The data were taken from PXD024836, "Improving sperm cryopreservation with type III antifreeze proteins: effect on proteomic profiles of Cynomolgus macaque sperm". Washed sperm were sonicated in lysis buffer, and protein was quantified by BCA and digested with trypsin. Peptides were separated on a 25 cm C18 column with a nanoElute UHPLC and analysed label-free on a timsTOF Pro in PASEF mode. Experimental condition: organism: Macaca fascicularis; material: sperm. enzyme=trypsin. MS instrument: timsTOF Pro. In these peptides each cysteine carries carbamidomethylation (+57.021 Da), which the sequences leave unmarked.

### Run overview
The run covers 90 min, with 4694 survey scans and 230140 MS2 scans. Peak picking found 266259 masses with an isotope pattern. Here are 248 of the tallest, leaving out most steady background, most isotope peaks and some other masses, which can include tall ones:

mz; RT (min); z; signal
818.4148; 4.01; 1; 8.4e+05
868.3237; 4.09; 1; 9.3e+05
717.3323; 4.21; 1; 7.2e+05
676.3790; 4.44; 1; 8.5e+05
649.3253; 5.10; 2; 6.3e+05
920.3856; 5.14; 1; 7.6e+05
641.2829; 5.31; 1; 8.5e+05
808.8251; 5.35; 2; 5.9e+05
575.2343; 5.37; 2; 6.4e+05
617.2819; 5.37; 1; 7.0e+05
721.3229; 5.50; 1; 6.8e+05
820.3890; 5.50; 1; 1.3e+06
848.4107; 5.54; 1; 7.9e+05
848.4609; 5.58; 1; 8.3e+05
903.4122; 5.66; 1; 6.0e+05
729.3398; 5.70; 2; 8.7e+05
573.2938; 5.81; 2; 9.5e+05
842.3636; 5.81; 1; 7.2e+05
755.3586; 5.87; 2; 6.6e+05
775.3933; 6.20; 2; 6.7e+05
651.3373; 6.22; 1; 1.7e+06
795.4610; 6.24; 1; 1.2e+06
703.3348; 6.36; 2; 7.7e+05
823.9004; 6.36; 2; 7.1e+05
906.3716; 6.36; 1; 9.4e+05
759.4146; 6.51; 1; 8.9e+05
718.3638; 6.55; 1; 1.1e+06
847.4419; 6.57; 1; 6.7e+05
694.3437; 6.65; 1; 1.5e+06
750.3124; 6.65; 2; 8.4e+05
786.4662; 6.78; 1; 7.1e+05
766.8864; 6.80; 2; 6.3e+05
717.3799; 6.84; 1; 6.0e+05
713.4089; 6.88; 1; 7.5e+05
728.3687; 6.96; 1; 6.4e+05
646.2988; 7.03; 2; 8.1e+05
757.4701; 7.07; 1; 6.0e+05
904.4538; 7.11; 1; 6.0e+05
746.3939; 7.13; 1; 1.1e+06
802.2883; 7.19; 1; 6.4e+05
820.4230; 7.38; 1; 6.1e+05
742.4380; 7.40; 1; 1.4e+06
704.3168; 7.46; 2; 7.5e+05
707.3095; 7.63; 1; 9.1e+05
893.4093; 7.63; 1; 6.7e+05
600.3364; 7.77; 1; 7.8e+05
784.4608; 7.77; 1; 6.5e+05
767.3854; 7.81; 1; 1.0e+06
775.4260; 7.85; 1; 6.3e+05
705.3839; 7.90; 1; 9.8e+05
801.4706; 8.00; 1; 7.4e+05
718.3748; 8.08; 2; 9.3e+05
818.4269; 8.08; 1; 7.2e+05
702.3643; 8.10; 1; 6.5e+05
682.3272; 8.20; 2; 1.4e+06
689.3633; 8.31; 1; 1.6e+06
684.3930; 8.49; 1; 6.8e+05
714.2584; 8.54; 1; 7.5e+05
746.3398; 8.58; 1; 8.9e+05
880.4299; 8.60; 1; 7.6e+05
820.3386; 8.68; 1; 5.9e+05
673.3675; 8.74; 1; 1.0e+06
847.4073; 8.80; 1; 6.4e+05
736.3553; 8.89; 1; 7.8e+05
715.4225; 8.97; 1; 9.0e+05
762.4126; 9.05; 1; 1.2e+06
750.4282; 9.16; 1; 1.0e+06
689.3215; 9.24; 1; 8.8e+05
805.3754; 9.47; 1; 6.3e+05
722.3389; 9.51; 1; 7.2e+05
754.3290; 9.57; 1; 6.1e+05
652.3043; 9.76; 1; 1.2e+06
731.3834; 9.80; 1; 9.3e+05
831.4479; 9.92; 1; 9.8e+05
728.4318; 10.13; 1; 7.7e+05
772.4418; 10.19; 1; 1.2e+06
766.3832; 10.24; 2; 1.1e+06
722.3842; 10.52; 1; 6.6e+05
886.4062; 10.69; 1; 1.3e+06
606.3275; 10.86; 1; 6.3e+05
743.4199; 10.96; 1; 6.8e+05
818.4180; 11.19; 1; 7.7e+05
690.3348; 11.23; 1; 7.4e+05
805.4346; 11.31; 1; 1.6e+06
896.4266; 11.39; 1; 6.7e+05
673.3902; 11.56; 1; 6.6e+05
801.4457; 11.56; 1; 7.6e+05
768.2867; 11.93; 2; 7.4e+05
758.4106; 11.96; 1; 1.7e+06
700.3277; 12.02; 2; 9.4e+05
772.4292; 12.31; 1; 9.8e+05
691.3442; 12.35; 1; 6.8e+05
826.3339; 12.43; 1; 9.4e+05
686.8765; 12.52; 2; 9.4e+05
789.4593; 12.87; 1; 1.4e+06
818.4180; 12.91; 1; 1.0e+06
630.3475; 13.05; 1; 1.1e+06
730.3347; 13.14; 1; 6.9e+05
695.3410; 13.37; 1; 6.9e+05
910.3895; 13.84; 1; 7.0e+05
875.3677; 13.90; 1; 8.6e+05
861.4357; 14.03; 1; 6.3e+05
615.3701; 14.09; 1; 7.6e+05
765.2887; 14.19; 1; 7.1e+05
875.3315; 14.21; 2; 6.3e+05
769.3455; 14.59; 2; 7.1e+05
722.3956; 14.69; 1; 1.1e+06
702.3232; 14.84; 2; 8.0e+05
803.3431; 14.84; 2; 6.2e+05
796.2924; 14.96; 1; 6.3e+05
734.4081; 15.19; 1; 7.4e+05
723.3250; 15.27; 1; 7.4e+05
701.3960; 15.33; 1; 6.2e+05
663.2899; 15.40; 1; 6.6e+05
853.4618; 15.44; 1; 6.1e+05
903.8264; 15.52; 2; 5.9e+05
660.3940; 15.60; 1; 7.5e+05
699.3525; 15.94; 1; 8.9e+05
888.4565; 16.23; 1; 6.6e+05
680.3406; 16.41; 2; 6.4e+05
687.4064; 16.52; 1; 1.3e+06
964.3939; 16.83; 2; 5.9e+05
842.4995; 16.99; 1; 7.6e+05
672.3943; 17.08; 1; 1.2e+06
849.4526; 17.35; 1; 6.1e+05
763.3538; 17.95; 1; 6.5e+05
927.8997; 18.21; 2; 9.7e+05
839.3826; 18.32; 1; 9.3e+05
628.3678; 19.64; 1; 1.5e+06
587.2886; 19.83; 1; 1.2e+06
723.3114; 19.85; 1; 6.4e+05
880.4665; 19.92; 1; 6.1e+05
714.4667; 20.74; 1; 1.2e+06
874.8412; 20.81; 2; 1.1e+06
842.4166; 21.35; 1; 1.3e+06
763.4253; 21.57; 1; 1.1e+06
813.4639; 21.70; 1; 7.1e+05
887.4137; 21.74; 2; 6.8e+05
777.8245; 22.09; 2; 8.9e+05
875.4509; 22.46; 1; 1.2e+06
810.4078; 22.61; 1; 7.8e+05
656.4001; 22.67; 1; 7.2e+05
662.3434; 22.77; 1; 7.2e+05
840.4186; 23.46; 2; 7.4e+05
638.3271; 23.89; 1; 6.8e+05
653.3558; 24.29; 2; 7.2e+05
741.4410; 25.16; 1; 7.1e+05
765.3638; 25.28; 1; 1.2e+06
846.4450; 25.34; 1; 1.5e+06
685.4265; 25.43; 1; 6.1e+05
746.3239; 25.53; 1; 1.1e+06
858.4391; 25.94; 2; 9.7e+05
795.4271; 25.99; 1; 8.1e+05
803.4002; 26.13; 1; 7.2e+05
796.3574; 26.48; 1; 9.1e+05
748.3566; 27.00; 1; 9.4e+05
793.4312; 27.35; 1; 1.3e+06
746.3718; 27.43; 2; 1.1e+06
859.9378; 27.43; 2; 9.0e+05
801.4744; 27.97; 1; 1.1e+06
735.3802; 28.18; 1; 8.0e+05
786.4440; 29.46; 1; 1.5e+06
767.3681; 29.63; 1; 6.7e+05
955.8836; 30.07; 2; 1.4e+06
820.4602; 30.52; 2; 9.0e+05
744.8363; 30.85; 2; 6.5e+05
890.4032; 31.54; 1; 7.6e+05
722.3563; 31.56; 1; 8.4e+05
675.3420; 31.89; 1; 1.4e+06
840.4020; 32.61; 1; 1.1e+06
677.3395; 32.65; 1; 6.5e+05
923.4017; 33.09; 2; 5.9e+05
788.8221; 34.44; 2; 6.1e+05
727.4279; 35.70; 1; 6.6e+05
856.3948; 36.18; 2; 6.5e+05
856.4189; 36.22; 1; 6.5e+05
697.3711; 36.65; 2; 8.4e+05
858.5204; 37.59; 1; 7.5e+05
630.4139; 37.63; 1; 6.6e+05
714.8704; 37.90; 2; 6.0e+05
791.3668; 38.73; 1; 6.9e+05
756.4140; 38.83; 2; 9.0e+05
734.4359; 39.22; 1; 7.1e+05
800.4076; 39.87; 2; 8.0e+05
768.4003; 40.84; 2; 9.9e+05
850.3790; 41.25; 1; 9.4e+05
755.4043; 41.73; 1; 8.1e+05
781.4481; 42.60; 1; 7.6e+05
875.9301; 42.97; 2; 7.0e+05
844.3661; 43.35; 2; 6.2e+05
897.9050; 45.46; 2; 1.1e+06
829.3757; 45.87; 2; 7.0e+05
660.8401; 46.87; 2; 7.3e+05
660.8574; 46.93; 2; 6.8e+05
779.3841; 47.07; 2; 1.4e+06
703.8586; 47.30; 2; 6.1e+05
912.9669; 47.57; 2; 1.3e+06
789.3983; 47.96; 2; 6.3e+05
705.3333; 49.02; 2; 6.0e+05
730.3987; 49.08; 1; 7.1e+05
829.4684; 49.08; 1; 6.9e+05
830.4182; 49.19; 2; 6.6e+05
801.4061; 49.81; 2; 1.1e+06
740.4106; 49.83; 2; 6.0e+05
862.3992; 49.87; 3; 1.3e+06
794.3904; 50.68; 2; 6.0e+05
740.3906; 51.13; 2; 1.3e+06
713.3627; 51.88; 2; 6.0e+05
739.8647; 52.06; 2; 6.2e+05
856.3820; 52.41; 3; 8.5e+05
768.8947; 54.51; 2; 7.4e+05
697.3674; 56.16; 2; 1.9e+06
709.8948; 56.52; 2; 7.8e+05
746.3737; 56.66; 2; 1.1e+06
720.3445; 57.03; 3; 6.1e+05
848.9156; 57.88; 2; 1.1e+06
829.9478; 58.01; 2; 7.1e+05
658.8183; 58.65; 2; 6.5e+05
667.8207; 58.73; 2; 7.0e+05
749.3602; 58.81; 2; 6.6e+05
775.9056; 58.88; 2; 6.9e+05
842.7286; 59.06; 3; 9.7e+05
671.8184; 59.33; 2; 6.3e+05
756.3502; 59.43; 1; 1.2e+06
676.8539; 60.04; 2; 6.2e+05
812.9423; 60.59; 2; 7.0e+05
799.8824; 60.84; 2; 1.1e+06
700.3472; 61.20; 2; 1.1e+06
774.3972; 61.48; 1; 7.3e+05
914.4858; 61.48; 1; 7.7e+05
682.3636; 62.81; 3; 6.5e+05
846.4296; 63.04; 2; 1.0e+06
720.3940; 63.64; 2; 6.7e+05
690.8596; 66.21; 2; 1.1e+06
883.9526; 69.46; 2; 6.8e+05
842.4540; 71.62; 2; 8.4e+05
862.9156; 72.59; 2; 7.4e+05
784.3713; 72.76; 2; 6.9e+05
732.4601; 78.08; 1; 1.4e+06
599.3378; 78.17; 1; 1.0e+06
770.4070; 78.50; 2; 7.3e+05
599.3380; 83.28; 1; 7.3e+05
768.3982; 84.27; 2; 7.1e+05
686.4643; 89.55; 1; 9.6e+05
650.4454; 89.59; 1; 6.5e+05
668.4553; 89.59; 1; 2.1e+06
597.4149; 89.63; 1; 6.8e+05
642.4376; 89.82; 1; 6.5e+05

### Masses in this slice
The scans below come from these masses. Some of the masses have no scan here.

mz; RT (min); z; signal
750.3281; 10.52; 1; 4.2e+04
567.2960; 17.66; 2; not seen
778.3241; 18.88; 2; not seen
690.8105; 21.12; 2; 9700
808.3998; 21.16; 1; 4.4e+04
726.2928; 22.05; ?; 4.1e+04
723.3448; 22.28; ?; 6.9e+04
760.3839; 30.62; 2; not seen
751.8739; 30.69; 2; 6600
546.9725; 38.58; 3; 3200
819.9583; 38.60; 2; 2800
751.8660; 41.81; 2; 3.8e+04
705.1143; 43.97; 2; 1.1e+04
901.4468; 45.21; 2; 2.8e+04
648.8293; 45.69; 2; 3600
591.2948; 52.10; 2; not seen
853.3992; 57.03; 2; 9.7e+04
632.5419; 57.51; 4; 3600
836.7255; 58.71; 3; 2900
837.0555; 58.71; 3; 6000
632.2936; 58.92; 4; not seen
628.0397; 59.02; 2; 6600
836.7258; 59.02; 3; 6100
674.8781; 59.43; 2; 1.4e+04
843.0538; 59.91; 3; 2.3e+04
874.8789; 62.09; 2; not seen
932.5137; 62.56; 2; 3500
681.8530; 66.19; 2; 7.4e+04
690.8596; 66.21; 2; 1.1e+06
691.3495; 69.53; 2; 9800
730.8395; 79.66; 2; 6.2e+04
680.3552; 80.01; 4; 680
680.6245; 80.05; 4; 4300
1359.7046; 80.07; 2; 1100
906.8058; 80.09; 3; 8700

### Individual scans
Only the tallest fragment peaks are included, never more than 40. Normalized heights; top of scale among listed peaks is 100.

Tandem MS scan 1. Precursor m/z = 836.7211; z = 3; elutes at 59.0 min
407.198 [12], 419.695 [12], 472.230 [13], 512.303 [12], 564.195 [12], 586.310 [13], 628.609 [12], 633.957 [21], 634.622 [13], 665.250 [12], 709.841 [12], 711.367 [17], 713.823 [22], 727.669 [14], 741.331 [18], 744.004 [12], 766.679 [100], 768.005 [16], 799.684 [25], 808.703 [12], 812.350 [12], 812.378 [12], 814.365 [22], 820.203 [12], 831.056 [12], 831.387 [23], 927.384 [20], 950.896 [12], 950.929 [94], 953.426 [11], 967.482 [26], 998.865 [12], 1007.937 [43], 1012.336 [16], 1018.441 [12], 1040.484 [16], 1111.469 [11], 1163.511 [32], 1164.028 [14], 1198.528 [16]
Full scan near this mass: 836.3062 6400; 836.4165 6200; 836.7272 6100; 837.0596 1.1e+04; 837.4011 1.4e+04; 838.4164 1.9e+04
Fragment assignments: {"741.33": "y5", "812.38": "y6", "1040.48": "y8", "1007.94": "y16(2+)", "766.68": "y19(3+)", "967.48": "b9", "472.23": "y3-H2O"}
Best hit: IPSIT[Dehydrated]DPNFINNCLDAHNEWR, 0.20 / IPS[Dehydrated]ITDPNFINNCLDAHNEWR, 0.15
The site of the modification is ambiguous.

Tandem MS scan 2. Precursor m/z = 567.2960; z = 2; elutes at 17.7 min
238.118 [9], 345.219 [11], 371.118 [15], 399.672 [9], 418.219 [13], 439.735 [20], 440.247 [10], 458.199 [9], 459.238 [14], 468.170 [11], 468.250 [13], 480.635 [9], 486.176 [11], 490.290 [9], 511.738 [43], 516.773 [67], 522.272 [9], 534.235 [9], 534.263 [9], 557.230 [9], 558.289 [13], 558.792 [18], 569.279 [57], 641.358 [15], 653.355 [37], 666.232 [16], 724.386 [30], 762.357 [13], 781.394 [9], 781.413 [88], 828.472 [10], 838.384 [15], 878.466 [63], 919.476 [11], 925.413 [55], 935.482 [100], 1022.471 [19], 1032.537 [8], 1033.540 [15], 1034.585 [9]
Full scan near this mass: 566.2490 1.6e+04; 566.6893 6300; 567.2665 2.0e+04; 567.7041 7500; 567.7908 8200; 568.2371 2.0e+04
Fragment assignments: {"490.29": "y4", "653.36": "y5", "724.39": "y6", "781.41": "y7", "878.47": "y8", "439.74": "y8(2+)", "935.48": "y9", "468.25": "y9(2+)", "1032.54": "y10", "516.77": "y10(2+)", "459.24": "y9-H2O(2+)", "238.12": "b3-H2O", "558.29": "prec-H2O(2+)", "558.79": "prec-NH3(2+)"}
Best hit: TPGPGAYTTLR, 0.99

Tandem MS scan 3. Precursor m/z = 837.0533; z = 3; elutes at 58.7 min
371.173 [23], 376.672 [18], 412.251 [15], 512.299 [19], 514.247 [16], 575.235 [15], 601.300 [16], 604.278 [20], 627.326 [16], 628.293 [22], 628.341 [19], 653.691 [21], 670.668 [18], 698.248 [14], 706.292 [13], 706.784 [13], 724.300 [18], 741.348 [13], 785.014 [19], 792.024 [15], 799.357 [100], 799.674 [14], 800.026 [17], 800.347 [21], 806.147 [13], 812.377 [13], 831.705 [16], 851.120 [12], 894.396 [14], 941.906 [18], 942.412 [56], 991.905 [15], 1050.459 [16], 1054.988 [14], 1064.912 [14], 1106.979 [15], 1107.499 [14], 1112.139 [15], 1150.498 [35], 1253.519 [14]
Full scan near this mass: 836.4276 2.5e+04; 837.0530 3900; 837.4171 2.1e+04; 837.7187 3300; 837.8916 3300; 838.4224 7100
Fragment assignments: {"604.28": "y4", "741.35": "y5", "371.17": "y5(2+)", "812.38": "y6", "706.29": "y11(2+)", "941.91": "y15(2+)", "799.36": "y20(3+)", "512.30": "b5", "627.33": "b6", "724.30": "y5-NH3"}
Best hit: IPSITDPNFIN[Ammonia-loss]NCLDAHNEWR, 0.20 / IPSITDPNFINN[Ammonia-loss]CLDAHNEWR, 0.15
The site of the modification is ambiguous.

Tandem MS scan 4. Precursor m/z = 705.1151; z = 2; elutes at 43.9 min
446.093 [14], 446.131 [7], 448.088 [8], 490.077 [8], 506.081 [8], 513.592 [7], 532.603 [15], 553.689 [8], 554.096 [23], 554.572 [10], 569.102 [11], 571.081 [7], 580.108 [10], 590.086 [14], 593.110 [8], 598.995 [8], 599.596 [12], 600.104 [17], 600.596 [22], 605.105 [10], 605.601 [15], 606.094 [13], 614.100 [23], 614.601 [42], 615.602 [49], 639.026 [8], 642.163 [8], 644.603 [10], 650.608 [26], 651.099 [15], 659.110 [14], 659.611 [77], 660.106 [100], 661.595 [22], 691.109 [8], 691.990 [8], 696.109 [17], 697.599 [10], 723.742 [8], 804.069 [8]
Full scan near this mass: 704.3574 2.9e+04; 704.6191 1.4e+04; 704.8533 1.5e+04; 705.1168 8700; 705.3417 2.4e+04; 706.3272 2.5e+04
Fragment assignments: nothing assigned
Best hit: unassigned

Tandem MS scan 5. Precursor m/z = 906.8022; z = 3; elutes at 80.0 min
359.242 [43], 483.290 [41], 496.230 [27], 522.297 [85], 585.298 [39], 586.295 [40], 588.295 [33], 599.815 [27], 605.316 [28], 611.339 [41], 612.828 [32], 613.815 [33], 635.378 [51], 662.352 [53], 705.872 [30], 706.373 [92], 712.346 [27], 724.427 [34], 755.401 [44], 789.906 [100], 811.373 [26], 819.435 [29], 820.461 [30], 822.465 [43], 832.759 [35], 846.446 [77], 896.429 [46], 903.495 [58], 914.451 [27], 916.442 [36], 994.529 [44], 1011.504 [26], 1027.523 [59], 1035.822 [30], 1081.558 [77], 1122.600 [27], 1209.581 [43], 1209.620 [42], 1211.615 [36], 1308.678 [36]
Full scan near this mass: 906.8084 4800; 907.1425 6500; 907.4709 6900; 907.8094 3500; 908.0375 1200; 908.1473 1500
Fragment assignments: {"359.24": "y3", "522.30": "y4", "635.38": "y5", "820.46": "y7", "994.53": "y9", "1081.56": "y10", "1209.62": "y11", "605.32": "y11(2+)", "1308.68": "y12", "789.91": "y15(2+)", "846.45": "y16(2+)", "914.45": "b9", "1027.52": "b10", "496.23": "b5-H2O", "896.43": "b9-H2O", "1122.60": "b11-H2O"}
Best hit: VSPETVDSVIIGNVVQSSSNAIYLAR, 0.90

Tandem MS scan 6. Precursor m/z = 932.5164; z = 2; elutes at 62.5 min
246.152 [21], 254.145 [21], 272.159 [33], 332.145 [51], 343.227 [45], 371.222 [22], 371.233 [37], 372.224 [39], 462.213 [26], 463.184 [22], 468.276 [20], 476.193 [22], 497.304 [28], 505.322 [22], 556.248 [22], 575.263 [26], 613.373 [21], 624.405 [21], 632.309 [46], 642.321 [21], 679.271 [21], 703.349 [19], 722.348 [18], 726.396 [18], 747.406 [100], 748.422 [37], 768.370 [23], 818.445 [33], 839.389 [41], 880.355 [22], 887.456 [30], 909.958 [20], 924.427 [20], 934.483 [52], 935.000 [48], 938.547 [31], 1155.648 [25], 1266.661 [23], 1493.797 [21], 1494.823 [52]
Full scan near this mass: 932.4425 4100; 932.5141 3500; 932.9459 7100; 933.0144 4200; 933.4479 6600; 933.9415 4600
Fragment assignments: {"624.41": "y6", "938.55": "y9", "1493.80": "y14", "747.41": "y14(2+)", "272.16": "b3", "371.22": "b4", "468.28": "b5", "818.45": "b16(2+)", "254.15": "b3-H2O"}
Best hit: ISAVPELTDVNTGKPIPL, 0.75

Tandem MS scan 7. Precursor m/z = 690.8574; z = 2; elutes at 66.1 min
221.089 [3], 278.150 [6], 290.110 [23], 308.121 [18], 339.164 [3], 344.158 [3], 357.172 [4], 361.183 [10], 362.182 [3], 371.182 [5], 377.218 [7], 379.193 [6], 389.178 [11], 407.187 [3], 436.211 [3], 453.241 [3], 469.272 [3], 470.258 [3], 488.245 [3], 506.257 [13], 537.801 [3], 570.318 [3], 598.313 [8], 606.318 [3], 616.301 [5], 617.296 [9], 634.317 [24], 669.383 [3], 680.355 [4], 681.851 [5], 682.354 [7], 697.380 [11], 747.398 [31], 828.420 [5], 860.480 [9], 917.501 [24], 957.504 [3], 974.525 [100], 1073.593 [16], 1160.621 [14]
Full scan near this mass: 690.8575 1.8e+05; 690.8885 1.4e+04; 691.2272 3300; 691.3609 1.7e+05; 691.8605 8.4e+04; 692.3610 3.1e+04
Fragment assignments: {"278.15": "y2", "377.22": "y3", "506.26": "y4", "860.48": "y7", "917.50": "y8", "974.53": "y9", "1073.59": "y10", "1160.62": "y11", "221.09": "b2", "308.12": "b3", "407.19": "b4", "634.32": "b7", "747.40": "b8", "488.25": "y4-H2O", "617.30": "y5-NH3", "957.50": "y9-NH3", "290.11": "b3-H2O", "389.18": "b4-H2O", "616.30": "b7-H2O", "379.19": "a4", "606.32": "a7", "681.85": "prec-H2O(2+)", "339.16": "int(QEV-H2O)", "357.17": "int(QEV)", "470.26": "int(LQEV)", "682.35": "prec-H2O(2+) iso1"}
Best hit: GYSVGGLLQEVMK, 0.99

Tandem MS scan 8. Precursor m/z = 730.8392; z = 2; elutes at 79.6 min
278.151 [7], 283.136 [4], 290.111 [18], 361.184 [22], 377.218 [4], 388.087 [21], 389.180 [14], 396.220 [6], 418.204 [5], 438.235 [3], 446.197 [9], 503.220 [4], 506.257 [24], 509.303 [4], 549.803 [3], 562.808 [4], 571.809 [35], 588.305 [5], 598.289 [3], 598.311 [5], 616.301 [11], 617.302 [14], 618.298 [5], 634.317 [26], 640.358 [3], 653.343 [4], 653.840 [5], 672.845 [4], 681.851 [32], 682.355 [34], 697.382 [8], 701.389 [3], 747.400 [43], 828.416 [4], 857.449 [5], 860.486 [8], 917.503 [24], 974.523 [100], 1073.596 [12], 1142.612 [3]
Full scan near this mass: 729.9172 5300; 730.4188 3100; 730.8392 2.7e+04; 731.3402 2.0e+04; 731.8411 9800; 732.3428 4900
Against scan 7, this peptide measures about 79.96 Da heavier. The peaks in common include that scan's y2, y3, y4, y7, y8, y9 and y10. Shifted by that mass: scan 7's b3 to 388.09.
Fragment assignments: {"278.15": "y2", "377.22": "y3", "506.26": "y4", "634.32": "y5", "747.40": "y6", "860.49": "y7", "917.50": "y8", "974.52": "y9", "1073.60": "y10", "388.09": "b3", "1142.61": "y11-H3PO4", "571.81": "y11-H3PO4(2+)", "653.34": "y12-H3PO4(2+)", "290.11": "b3-H3PO4", "389.18": "b4-H3PO4", "446.20": "b5-H3PO4", "503.22": "b6-H3PO4", "616.30": "b7-H3PO4", "857.45": "b9-H3PO4", "681.85": "prec-H3PO4(2+)", "653.84": "y12-H3PO4(2+) iso1", "682.36": "prec-H3PO4(2+) iso1"}
Best hit: GYS[Phospho]VGGLLQEVMK, 0.99

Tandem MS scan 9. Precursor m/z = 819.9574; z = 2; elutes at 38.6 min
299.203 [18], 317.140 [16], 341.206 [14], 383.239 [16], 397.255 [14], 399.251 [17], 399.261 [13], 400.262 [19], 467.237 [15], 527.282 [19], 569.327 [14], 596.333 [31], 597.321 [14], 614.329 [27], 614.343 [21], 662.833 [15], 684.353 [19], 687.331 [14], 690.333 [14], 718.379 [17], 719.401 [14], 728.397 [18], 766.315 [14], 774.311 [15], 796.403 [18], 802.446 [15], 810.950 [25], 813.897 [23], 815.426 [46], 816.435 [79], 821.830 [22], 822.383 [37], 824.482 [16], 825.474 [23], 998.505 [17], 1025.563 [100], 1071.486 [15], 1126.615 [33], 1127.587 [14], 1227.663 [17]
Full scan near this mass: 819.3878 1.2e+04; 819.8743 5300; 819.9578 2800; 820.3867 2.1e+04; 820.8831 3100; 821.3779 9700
Fragment assignments: {"397.26": "y3", "718.38": "y6", "815.43": "y7", "1025.56": "y9", "1126.62": "y10", "399.26": "b4", "614.34": "b6", "824.48": "b8", "662.83": "y12-NH3(2+)", "596.33": "b6-H2O", "597.32": "b6-NH3", "810.95": "prec-H2O(2+)", "317.14": "int(TNT)"}
Best hit: IALTNTPIPGTYHLK, 0.90

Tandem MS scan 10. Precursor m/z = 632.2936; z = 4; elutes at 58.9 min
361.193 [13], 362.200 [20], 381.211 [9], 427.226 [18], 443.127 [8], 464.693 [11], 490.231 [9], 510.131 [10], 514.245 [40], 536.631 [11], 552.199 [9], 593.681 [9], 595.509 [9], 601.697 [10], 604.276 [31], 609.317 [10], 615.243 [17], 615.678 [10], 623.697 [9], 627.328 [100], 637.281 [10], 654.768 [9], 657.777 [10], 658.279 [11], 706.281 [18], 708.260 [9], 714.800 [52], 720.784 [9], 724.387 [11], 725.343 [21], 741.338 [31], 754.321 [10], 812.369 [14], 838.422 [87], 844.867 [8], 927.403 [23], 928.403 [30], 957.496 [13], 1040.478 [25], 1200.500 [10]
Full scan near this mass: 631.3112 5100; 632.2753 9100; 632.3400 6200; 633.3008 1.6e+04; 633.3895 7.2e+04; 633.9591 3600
Fragment assignments: {"361.19": "y2", "490.23": "y3", "604.28": "y4", "741.34": "y5", "812.37": "y6", "927.40": "y7", "1040.48": "y8", "1200.50": "y9", "657.78": "y10(2+)", "714.80": "y11(2+)", "844.87": "y13(2+)", "627.33": "b6", "724.39": "b7", "838.42": "b8", "706.28": "y11-NH3(2+)", "609.32": "b6-H2O", "514.25": "int(PSITD)", "658.28": "y10(2+) iso1"}
Best hit: IPSITDPNFINNCLDAHNEWR, 0.98

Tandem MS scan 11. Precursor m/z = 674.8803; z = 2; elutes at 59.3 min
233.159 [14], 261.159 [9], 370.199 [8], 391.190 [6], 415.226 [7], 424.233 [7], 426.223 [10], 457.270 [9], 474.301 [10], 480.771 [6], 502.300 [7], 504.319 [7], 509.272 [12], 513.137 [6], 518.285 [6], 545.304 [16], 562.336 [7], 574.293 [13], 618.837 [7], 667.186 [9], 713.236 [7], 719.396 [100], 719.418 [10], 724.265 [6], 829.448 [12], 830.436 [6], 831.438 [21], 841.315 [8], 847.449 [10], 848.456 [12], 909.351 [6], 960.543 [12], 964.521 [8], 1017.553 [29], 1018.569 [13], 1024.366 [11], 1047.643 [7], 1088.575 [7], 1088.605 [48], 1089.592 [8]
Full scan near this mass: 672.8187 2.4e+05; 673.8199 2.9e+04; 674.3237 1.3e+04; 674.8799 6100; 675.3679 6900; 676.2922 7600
Fragment assignments: {"509.27": "y4", "719.42": "y6", "424.23": "y7(2+)", "960.54": "y8", "480.77": "y8(2+)", "1017.55": "y9", "1088.61": "y10", "261.16": "b2", "502.30": "b5", "391.19": "y3-NH3", "829.45": "y7-H2O", "830.44": "y7-NH3", "415.23": "y7-H2O(2+)"}
Best hit: LFAGLQPLTNFK, 0.99

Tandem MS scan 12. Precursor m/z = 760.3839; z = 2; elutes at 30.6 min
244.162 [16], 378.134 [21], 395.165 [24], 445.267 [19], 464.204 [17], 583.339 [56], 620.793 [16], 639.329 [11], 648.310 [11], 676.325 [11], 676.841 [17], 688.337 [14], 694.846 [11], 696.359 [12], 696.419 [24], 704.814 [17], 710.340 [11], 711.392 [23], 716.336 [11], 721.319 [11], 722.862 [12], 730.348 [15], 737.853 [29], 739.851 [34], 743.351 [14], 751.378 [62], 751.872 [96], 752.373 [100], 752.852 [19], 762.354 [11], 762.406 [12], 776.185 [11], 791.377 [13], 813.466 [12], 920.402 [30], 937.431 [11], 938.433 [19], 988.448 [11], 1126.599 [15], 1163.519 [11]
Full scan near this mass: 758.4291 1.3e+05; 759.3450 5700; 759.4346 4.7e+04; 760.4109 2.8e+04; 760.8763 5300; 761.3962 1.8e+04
Fragment assignments: {"244.16": "y2", "583.34": "y5", "696.42": "y6", "696.36": "y12(2+)", "395.17": "b3", "937.43": "b8", "1163.52": "b10", "378.13": "b3-NH3", "920.40": "b8-NH3", "751.38": "prec-H2O(2+)", "751.87": "prec-NH3(2+)", "752.37": "prec-NH3(2+) iso1"}
Best hit: QHESNLDLPEIPK, 0.99

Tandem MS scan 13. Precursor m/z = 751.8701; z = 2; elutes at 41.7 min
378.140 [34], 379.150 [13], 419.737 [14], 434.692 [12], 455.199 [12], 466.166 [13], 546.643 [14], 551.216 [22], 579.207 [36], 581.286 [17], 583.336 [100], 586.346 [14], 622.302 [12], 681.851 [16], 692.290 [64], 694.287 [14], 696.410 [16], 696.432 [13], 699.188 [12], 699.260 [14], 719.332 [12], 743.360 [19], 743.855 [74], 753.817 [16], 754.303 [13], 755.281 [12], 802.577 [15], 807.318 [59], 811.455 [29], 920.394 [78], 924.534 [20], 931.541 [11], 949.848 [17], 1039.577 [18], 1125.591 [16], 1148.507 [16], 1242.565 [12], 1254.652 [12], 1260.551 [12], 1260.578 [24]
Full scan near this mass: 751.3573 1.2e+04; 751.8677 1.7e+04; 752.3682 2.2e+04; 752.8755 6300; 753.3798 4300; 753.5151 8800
Against scan 12, this peptide measures about 17.03 Da lighter. The peaks in common include that scan's y5 and y6. Moved by the same mass: that scan's b3 to 378.14, b8 to 920.39.
Fragment assignments: {"583.34": "y5", "696.43": "y6", "811.46": "y7", "924.53": "y8", "1125.59": "y10", "1254.65": "y11", "378.14": "b3", "579.21": "b5", "692.29": "b6", "807.32": "b7", "920.39": "b8", "1242.57": "b11-NH3", "551.22": "a5", "743.36": "prec-NH3(2+)"}
Best hit: [Gln->pyro-Glu]-QHESNLDLPEIPK, 0.99

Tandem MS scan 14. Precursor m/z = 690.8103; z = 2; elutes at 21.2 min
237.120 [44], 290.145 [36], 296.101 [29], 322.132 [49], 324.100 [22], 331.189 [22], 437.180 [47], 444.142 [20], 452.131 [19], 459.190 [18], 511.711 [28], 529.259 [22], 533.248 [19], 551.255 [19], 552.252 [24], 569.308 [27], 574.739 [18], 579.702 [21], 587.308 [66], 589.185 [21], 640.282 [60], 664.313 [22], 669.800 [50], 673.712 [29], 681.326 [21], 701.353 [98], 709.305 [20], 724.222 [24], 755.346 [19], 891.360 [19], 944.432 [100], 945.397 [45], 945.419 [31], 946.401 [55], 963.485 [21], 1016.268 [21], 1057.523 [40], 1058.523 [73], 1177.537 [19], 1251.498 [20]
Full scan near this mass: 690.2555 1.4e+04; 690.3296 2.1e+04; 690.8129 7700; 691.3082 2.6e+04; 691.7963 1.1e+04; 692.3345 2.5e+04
Fragment assignments: {"290.15": "y2", "587.31": "y5", "701.35": "y6", "944.43": "y8", "1057.52": "y9", "529.26": "y9(2+)", "324.10": "b2", "437.18": "b3", "891.36": "b7", "569.31": "y5-H2O", "296.10": "a2"}
Best hit: YCLN[Deamidated]QNPSLDR, 0.55 / YCLNQ[Deamidated]NPSLDR, 0.45
The site of the modification is ambiguous.

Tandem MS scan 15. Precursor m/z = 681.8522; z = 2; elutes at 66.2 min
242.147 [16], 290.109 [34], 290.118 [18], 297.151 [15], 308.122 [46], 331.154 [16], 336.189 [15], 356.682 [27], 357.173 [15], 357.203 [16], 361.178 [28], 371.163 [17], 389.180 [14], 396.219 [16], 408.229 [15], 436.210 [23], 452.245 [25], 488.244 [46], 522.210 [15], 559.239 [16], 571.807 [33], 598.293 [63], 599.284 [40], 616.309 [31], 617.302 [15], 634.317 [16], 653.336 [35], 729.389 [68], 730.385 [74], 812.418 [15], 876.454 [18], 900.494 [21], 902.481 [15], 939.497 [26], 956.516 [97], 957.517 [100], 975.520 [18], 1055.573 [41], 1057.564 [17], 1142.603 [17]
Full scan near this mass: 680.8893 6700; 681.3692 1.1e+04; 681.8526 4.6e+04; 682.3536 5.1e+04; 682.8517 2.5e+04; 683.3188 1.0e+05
Compared with scan 7, this peptide measures about 18.01 Da lighter. Recurring here: scan 7's b3 and b7. Shifted by that mass: that scan's y4 to 488.24, y9 to 956.52, y10 to 1055.57, y11 to 1142.60.
Fragment assignments: {"488.24": "y4", "616.31": "y5", "729.39": "y6", "956.52": "y9", "1055.57": "y10", "1142.60": "y11", "571.81": "y11(2+)", "653.34": "y12(2+)", "308.12": "b3", "634.32": "b7", "598.29": "y5-H2O", "599.28": "y5-NH3", "356.68": "y6-NH3(2+)", "939.50": "y9-NH3", "290.12": "b3-H2O", "389.18": "b4-H2O", "242.15": "int(LQ)", "452.25": "int(LQE[Dehydrated]V)", "957.52": "y9 iso1"}
Best hit: GYSVGGLLQE[Dehydrated]VMK, 0.85

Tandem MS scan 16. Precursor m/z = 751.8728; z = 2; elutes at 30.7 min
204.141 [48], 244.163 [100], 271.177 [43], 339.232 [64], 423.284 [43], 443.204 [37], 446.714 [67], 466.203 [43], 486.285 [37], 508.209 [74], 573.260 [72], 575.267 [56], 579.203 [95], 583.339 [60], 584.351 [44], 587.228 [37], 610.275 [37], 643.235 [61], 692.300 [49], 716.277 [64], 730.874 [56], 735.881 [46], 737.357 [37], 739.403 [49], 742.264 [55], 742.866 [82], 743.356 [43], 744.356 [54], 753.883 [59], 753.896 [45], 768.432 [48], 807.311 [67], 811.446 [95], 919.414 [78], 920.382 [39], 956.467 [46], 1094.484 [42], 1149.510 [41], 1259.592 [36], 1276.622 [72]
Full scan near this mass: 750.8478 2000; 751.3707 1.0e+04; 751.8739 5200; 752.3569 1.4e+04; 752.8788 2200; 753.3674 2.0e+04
Same precursor as scan 13, but 11 min earlier. Shared peaks include scan 13's b5, b6, b7, y5 and y7.
Fragment assignments: {"244.16": "y2", "486.29": "y4", "583.34": "y5", "811.45": "y7", "579.20": "b5", "692.30": "b6", "807.31": "b7", "1259.59": "b11", "742.87": "prec-H2O(2+)", "743.36": "prec-NH3(2+)"}
Best hit: [Gln->pyro-Glu]-QHESNLDLPEIPK, 0.90

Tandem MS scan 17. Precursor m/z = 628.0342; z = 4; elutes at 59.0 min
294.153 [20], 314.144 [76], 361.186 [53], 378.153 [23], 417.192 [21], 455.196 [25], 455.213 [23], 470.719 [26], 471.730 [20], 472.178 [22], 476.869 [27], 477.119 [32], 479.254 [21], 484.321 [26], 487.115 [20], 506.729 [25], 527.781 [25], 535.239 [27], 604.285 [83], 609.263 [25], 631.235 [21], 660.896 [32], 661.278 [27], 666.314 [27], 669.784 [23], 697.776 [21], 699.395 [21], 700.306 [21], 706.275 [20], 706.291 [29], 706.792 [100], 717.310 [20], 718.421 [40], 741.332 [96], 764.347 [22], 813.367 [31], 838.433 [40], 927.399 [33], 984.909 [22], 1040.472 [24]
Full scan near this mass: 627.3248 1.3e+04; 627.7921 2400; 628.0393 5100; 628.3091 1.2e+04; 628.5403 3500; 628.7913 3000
Fragment assignments: {"604.29": "y4", "741.33": "y5", "927.40": "y7", "1040.47": "y8", "706.29": "y11(2+)", "700.31": "y17(3+)", "838.43": "b8", "455.20": "y7-H2O(2+)", "697.78": "y11-NH3(2+)"}
Best hit: IPSITDPNFIN[Ammonia-loss]NCLDAHNEWR, 0.20 / IPSITDPNFINN[Ammonia-loss]CLDAHNEWR, 0.20
The site of the modification is ambiguous.

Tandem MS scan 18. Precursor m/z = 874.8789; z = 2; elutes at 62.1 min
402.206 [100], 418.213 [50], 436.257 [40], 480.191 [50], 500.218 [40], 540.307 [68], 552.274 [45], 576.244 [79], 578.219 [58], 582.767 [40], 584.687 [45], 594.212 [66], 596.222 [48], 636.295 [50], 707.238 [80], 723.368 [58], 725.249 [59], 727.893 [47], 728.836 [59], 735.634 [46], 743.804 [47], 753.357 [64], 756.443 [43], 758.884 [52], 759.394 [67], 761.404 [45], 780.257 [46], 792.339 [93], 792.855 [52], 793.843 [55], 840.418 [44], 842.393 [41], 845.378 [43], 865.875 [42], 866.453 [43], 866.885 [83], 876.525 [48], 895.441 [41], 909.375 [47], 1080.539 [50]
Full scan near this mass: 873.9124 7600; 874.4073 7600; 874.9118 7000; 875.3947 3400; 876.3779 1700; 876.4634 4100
Fragment assignments: {"402.21": "y3", "753.36": "y6", "728.84": "y12(2+)", "594.21": "b4", "725.25": "b5", "909.38": "b7", "792.34": "b13(2+)", "707.24": "b5-H2O", "865.88": "prec-H2O(2+)"}
Best hit: EYWDMALSVDHHVF, 0.98

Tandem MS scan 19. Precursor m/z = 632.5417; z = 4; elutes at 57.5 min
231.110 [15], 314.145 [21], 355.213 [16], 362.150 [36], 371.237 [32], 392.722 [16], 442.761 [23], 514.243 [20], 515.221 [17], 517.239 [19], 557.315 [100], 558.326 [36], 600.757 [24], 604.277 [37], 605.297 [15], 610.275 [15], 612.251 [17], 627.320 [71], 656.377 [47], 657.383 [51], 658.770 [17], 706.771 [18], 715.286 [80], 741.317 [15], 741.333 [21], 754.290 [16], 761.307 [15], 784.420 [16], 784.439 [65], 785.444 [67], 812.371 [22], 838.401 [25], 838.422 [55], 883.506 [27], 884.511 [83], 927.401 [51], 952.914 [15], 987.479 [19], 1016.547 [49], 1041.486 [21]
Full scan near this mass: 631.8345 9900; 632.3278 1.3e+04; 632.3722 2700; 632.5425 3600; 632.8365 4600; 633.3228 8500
Against scan 10, the neutral mass is about 0.99 Da heavier. Recurring here: that scan's b8, y4, y5, y6 and y7. Shifted by that mass, divided by the ion's charge: scan 10's y11(2+) to 715.29.
Fragment assignments: {"604.28": "y4", "741.33": "y5", "812.37": "y6", "927.40": "y7", "600.76": "y9(2+)", "715.29": "y11(2+)", "838.42": "b8", "706.77": "y11-NH3(2+)", "514.24": "int(PSITD)"}
Best hit: IPSITDPNFINN[Deamidated]CLDAHNEWR, 0.55 / IPSITDPNFIN[Deamidated]NCLDAHNEWR, 0.30
The site of the modification is ambiguous.

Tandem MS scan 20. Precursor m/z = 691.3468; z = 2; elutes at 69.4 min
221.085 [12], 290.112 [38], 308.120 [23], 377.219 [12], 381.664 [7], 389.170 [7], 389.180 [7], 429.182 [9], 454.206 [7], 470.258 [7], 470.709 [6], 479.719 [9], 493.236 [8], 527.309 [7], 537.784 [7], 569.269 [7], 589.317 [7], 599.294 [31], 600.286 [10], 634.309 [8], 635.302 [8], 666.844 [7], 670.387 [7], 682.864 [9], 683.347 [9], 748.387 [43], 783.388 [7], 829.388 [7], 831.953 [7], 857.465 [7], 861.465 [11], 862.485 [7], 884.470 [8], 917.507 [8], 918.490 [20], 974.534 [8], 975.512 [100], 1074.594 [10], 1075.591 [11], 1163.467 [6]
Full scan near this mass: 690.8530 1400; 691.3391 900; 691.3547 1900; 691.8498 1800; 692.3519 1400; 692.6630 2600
Compared with scan 7, this peptide measures about 0.98 Da heavier. Recurring here: scan 7's b3, b7 and y3. Moved by the same mass: scan 7's y7 to 861.47, y8 to 918.49, y9 to 975.51, y10 to 1074.59.
Fragment assignments: {"377.22": "y3", "635.30": "y5", "748.39": "y6", "861.47": "y7", "918.49": "y8", "975.51": "y9", "1074.59": "y10", "537.78": "y10(2+)", "308.12": "b3", "634.31": "b7", "290.11": "b3-H2O", "389.18": "b4-H2O", "1075.59": "y10 iso1"}
Best hit: GYSVGGLLQ[Deamidated]EVMK, 0.95

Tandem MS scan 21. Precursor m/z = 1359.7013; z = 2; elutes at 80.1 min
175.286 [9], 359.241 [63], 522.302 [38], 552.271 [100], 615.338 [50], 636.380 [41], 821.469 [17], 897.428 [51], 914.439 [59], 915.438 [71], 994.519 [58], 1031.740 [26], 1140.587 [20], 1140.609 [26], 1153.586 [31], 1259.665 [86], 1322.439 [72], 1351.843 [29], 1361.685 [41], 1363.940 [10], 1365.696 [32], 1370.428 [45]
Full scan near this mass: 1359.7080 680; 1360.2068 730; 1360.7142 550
The same neutral mass as scan 5, at another charge and at about the same time. Recurring here: that scan's b9, y3, y4 and y9.
Fragment assignments: {"359.24": "y3", "522.30": "y4", "994.52": "y9", "914.44": "b9", "1140.61": "b11"}
Best hit: VSPETVDSVIIGNVVQSSSNAIYLAR, 0.60

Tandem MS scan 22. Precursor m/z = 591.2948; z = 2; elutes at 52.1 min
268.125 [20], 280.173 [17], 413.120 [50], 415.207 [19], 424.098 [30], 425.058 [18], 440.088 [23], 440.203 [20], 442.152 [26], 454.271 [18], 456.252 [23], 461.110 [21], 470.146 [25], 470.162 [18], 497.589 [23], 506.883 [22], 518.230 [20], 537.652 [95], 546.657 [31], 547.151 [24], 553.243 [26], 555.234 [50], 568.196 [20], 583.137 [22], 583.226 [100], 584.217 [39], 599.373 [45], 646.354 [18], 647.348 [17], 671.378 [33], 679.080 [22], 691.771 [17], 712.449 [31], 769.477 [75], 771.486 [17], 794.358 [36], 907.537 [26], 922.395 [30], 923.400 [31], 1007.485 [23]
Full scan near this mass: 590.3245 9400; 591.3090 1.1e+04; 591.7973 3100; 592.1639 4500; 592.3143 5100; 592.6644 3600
Fragment assignments: {"599.37": "y5", "712.45": "y6", "769.48": "y7", "413.12": "b3", "470.15": "b4", "583.23": "b5", "922.40": "b8", "555.23": "a5", "923.40": "b8 iso1"}
Best hit: DCHGLPIEIK, 0.60

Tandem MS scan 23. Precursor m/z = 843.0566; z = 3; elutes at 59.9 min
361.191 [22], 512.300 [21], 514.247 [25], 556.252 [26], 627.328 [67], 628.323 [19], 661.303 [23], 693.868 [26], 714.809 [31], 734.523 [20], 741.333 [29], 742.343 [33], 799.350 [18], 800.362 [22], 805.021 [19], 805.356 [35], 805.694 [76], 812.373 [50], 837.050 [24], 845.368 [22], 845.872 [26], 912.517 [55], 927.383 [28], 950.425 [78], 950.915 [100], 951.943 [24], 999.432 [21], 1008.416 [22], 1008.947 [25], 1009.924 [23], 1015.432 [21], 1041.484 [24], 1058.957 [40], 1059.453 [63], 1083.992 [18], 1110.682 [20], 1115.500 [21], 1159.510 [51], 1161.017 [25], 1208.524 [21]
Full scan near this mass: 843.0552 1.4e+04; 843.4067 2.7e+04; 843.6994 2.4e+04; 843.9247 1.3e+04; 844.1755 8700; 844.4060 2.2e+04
Fragment assignments: {"361.19": "y2", "741.33": "y5", "812.37": "y6", "927.38": "y7", "845.37": "y13(2+)", "950.92": "y15(2+)", "1008.42": "y16(2+)", "1058.96": "y17(2+)", "1115.50": "y18(2+)", "805.36": "y20(3+)", "512.30": "b5", "627.33": "b6", "1083.99": "b19(2+)", "999.43": "y16-H2O(2+)", "837.05": "prec-H2O(3+)", "514.25": "int(PSITD)", "805.69": "y20(3+) iso1", "845.87": "y13(2+) iso1", "1059.45": "y17(2+) iso1"}
Best hit: IPSITDPNFINN[Deamidated]CLDAHNEWR, 0.35 / IPSITDPNFIN[Deamidated]NCLDAHNEWR, 0.30 / IPSITDPN[Deamidated]FINNCLDAHNEWR, 0.15
The site of the modification is ambiguous.

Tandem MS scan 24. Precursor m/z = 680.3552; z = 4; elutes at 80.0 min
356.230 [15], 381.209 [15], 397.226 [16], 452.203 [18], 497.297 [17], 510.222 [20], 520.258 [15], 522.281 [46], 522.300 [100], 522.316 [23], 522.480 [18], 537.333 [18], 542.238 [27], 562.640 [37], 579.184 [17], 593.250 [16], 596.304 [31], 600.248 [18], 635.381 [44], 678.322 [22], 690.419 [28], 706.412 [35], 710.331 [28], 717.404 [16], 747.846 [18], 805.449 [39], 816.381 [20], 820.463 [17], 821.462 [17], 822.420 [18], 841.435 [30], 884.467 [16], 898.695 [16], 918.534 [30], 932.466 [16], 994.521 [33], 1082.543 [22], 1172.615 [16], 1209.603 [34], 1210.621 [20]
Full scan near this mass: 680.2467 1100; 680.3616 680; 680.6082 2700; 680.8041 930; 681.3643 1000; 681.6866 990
Same neutral mass as scan 5, at another charge and at about the same time. Shared peaks include that scan's y4, y5, y7, y9 and y11.
Fragment assignments: {"522.30": "y4", "635.38": "y5", "706.41": "y6", "820.46": "y7", "994.52": "y9", "1209.60": "y11", "596.30": "y11-H2O(2+)", "710.33": "b7-H2O", "542.24": "int(PETVD)", "821.46": "y7 iso1"}
Best hit: VSPETVDSVIIGNVVQSSSNAIYLAR, 0.60

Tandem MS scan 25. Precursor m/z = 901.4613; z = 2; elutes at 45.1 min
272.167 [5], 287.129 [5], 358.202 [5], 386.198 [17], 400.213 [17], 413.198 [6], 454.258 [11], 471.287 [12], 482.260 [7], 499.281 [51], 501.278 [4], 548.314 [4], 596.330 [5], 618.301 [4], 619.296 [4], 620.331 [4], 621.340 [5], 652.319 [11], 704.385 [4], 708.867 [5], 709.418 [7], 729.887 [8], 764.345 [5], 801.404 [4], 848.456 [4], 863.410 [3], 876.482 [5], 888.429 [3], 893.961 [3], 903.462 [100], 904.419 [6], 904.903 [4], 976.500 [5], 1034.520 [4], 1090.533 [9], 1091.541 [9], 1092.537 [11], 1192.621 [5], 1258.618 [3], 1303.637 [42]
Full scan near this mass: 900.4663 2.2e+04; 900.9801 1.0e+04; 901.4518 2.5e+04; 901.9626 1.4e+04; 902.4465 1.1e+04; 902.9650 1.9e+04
Fragment assignments: {"620.33": "y5", "976.50": "y8", "1303.64": "y11", "652.32": "y11(2+)", "708.87": "y12(2+)", "801.40": "y14(2+)", "386.20": "b4", "499.28": "b5", "596.33": "b6", "482.26": "b5-NH3", "358.20": "a4", "471.29": "a5", "287.13": "int(TGQ)", "400.21": "int(TGQI)"}
Best hit: VTGQIPTEEQVSWLSK, 0.90

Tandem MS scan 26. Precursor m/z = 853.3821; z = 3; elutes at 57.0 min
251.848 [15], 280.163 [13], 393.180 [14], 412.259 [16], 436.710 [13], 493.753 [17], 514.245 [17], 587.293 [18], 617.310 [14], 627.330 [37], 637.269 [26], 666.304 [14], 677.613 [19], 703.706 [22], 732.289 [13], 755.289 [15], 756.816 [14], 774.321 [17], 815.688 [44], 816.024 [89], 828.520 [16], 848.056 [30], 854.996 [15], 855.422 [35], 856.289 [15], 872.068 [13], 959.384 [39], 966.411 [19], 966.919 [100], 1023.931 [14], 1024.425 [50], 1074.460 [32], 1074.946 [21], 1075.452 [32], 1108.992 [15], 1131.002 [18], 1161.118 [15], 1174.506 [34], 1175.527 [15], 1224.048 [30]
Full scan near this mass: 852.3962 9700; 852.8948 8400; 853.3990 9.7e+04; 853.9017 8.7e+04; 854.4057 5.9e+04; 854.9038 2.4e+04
Fragment assignments: {"393.18": "y2", "959.38": "y7", "966.41": "y15(2+)", "1023.93": "y16(2+)", "1074.46": "y17(2+)", "1131.00": "y18(2+)", "1174.51": "y19(2+)", "815.69": "y20(3+)", "627.33": "b6", "280.16": "b3-H2O", "514.25": "int(PSITD)", "816.02": "y20(3+) iso1"}
Best hit: IPSITDPNFINNCLDAHNEW[Dioxidation]R, 0.40

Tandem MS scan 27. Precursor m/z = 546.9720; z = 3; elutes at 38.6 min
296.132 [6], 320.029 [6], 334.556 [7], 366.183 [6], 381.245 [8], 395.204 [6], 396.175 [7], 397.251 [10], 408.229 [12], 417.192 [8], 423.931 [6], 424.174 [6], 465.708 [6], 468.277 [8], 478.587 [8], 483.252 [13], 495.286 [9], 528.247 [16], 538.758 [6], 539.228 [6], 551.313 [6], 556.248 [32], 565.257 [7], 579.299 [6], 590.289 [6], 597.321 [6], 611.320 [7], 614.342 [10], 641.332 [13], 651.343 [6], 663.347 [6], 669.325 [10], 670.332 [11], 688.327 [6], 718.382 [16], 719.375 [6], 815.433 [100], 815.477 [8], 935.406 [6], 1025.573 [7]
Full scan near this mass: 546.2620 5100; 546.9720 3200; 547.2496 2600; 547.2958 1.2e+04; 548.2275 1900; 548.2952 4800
The same neutral mass as scan 9, in a different charge state and at about the same time. Shared peaks include scan 9's b6, y3, y6, y7 and y9.
Fragment assignments: {"397.25": "y3", "718.38": "y6", "815.43": "y7", "408.23": "y7(2+)", "1025.57": "y9", "614.34": "b6", "719.38": "y13-NH3(2+)", "381.25": "b4-H2O", "495.29": "b5-H2O", "597.32": "b6-NH3", "556.25": "int(PGTYH)"}
Best hit: IALTNTPIPGTYHLK, 0.90

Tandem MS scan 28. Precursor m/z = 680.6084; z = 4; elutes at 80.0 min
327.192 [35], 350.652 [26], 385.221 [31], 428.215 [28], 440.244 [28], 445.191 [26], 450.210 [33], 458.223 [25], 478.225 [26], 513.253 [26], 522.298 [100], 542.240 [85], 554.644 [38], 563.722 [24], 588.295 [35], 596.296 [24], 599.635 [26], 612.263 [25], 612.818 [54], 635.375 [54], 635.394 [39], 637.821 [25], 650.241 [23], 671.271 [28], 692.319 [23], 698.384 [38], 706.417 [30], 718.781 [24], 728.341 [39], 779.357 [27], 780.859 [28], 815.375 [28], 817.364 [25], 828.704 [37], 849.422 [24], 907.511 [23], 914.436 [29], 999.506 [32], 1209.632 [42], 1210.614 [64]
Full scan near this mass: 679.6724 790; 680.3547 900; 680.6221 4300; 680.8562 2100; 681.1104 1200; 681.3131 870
Fragment assignments: {"522.30": "y4", "635.39": "y5", "706.42": "y6", "907.51": "y8", "1209.63": "y11", "728.34": "b7", "815.38": "b8", "914.44": "b9", "596.30": "y11-H2O(2+)", "445.19": "int(ETVD)", "542.24": "int(PETVD)"}
Best hit: VSPETVDSVIIGNVVQSSSNAIYLAR picked at isotope +1, 0.85

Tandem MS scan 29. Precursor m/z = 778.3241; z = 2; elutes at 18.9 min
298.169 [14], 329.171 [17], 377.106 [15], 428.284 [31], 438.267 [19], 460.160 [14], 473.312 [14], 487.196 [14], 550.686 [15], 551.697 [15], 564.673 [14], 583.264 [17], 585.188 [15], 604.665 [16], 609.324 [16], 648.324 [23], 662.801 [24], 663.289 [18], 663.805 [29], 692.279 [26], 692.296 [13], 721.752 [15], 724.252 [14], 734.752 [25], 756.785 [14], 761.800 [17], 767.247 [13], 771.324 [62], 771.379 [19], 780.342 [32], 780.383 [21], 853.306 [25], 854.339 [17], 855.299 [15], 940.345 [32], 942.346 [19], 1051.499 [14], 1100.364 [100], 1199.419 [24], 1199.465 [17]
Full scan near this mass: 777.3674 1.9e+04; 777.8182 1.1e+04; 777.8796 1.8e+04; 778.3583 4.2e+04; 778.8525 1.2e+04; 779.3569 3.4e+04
Fragment assignments: {"460.16": "y4", "853.31": "y7", "940.35": "y8", "1100.36": "y9", "550.69": "y9(2+)", "1199.42": "y10", "692.28": "y12(2+)", "438.27": "b5-H2O", "377.11": "int(CSE)"}
Best hit: ATALVCSEYTCSGH, 0.90

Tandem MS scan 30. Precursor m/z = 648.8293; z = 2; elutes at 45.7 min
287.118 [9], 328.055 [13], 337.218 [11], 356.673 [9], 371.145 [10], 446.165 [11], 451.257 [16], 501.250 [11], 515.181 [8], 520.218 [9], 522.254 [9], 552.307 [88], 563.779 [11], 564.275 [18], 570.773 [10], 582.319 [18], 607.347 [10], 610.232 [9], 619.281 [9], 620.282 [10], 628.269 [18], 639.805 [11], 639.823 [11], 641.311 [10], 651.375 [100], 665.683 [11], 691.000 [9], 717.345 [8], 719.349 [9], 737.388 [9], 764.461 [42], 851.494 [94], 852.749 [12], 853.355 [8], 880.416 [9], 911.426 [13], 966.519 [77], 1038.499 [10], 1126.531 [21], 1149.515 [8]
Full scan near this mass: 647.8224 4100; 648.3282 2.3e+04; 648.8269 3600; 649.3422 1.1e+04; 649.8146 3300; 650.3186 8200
Fragment assignments: {"451.26": "y3", "552.31": "y4", "651.38": "y5", "764.46": "y6", "851.49": "y7", "966.52": "y8", "1126.53": "y9", "563.78": "y9(2+)", "446.17": "b4", "515.18": "b5-H2O", "628.27": "b6-H2O", "639.82": "prec-H2O(2+)"}
Best hit: GLCDSIVTIYR, 0.99

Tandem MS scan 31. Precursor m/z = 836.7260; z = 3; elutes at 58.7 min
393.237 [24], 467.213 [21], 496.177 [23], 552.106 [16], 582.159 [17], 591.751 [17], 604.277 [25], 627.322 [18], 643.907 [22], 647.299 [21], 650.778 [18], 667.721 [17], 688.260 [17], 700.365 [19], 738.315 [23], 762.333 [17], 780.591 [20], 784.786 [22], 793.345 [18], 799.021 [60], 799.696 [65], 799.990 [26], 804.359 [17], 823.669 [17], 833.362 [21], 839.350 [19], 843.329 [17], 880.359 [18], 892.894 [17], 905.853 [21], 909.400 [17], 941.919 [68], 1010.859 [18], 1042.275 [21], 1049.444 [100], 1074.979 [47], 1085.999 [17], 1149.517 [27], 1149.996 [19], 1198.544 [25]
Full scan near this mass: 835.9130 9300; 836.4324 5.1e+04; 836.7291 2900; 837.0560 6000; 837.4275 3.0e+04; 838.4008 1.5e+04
Fragment assignments: {"604.28": "y4", "909.40": "y7", "591.75": "y9(2+)", "762.33": "y12(2+)", "892.89": "y14(2+)", "1049.44": "y17(2+)", "1149.52": "y19(2+)", "799.02": "y20(3+)", "627.32": "b6"}
Best hit: IPSITDPNFINNCLD[Dehydrated]AHNEWR, 0.35

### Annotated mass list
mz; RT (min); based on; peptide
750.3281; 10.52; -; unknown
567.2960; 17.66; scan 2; TPGPGAYTTLR
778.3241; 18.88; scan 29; ATALVCSEYTCSGH
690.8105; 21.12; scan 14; YCLN[Deamidated]QNPSLDR (site uncertain)
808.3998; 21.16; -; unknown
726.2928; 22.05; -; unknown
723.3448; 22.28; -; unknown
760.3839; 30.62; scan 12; QHESNLDLPEIPK
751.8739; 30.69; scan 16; [Gln->pyro-Glu]-QHESNLDLPEIPK
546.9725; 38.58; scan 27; IALTNTPIPGTYHLK
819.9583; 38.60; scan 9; IALTNTPIPGTYHLK
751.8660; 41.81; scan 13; [Gln->pyro-Glu]-QHESNLDLPEIPK
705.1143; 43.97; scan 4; unknown
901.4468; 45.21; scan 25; VTGQIPTEEQVSWLSK
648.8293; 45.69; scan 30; GLCDSIVTIYR
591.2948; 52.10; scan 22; DCHGLPIEIK (uncertain)
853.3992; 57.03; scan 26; IPSITDPNFINNCLDAHNEW[Dioxidation]R (only a guess)
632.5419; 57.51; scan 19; IPSITDPNFINN[Deamidated]CLDAHNEWR (site uncertain)
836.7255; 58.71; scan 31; IPSITDPNFINNCLD[Dehydrated]AHNEWR (only a guess)
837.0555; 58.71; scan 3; IPSITDPNFIN[Ammonia-loss]NCLDAHNEWR (only a guess)
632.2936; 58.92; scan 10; IPSITDPNFINNCLDAHNEWR
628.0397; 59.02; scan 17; IPSITDPNFIN[Ammonia-loss]NCLDAHNEWR (only a guess)
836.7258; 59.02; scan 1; IPSIT[Dehydrated]DPNFINNCLDAHNEWR (only a guess)
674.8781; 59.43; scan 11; LFAGLQPLTNFK
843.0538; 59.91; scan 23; IPSITDPNFINN[Deamidated]CLDAHNEWR (only a guess)
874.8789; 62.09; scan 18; EYWDMALSVDHHVF
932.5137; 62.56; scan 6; ISAVPELTDVNTGKPIPL (uncertain)
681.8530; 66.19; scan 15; GYSVGGLLQE[Dehydrated]VMK
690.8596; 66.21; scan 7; GYSVGGLLQEVMK
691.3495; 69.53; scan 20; GYSVGGLLQ[Deamidated]EVMK
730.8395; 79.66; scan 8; GYS[Phospho]VGGLLQEVMK
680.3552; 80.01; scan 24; VSPETVDSVIIGNVVQSSSNAIYLAR (uncertain)
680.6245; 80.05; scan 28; VSPETVDSVIIGNVVQSSSNAIYLAR picked at isotope +1
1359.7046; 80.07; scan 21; VSPETVDSVIIGNVVQSSSNAIYLAR (uncertain)
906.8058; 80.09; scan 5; VSPETVDSVIIGNVVQSSSNAIYLAR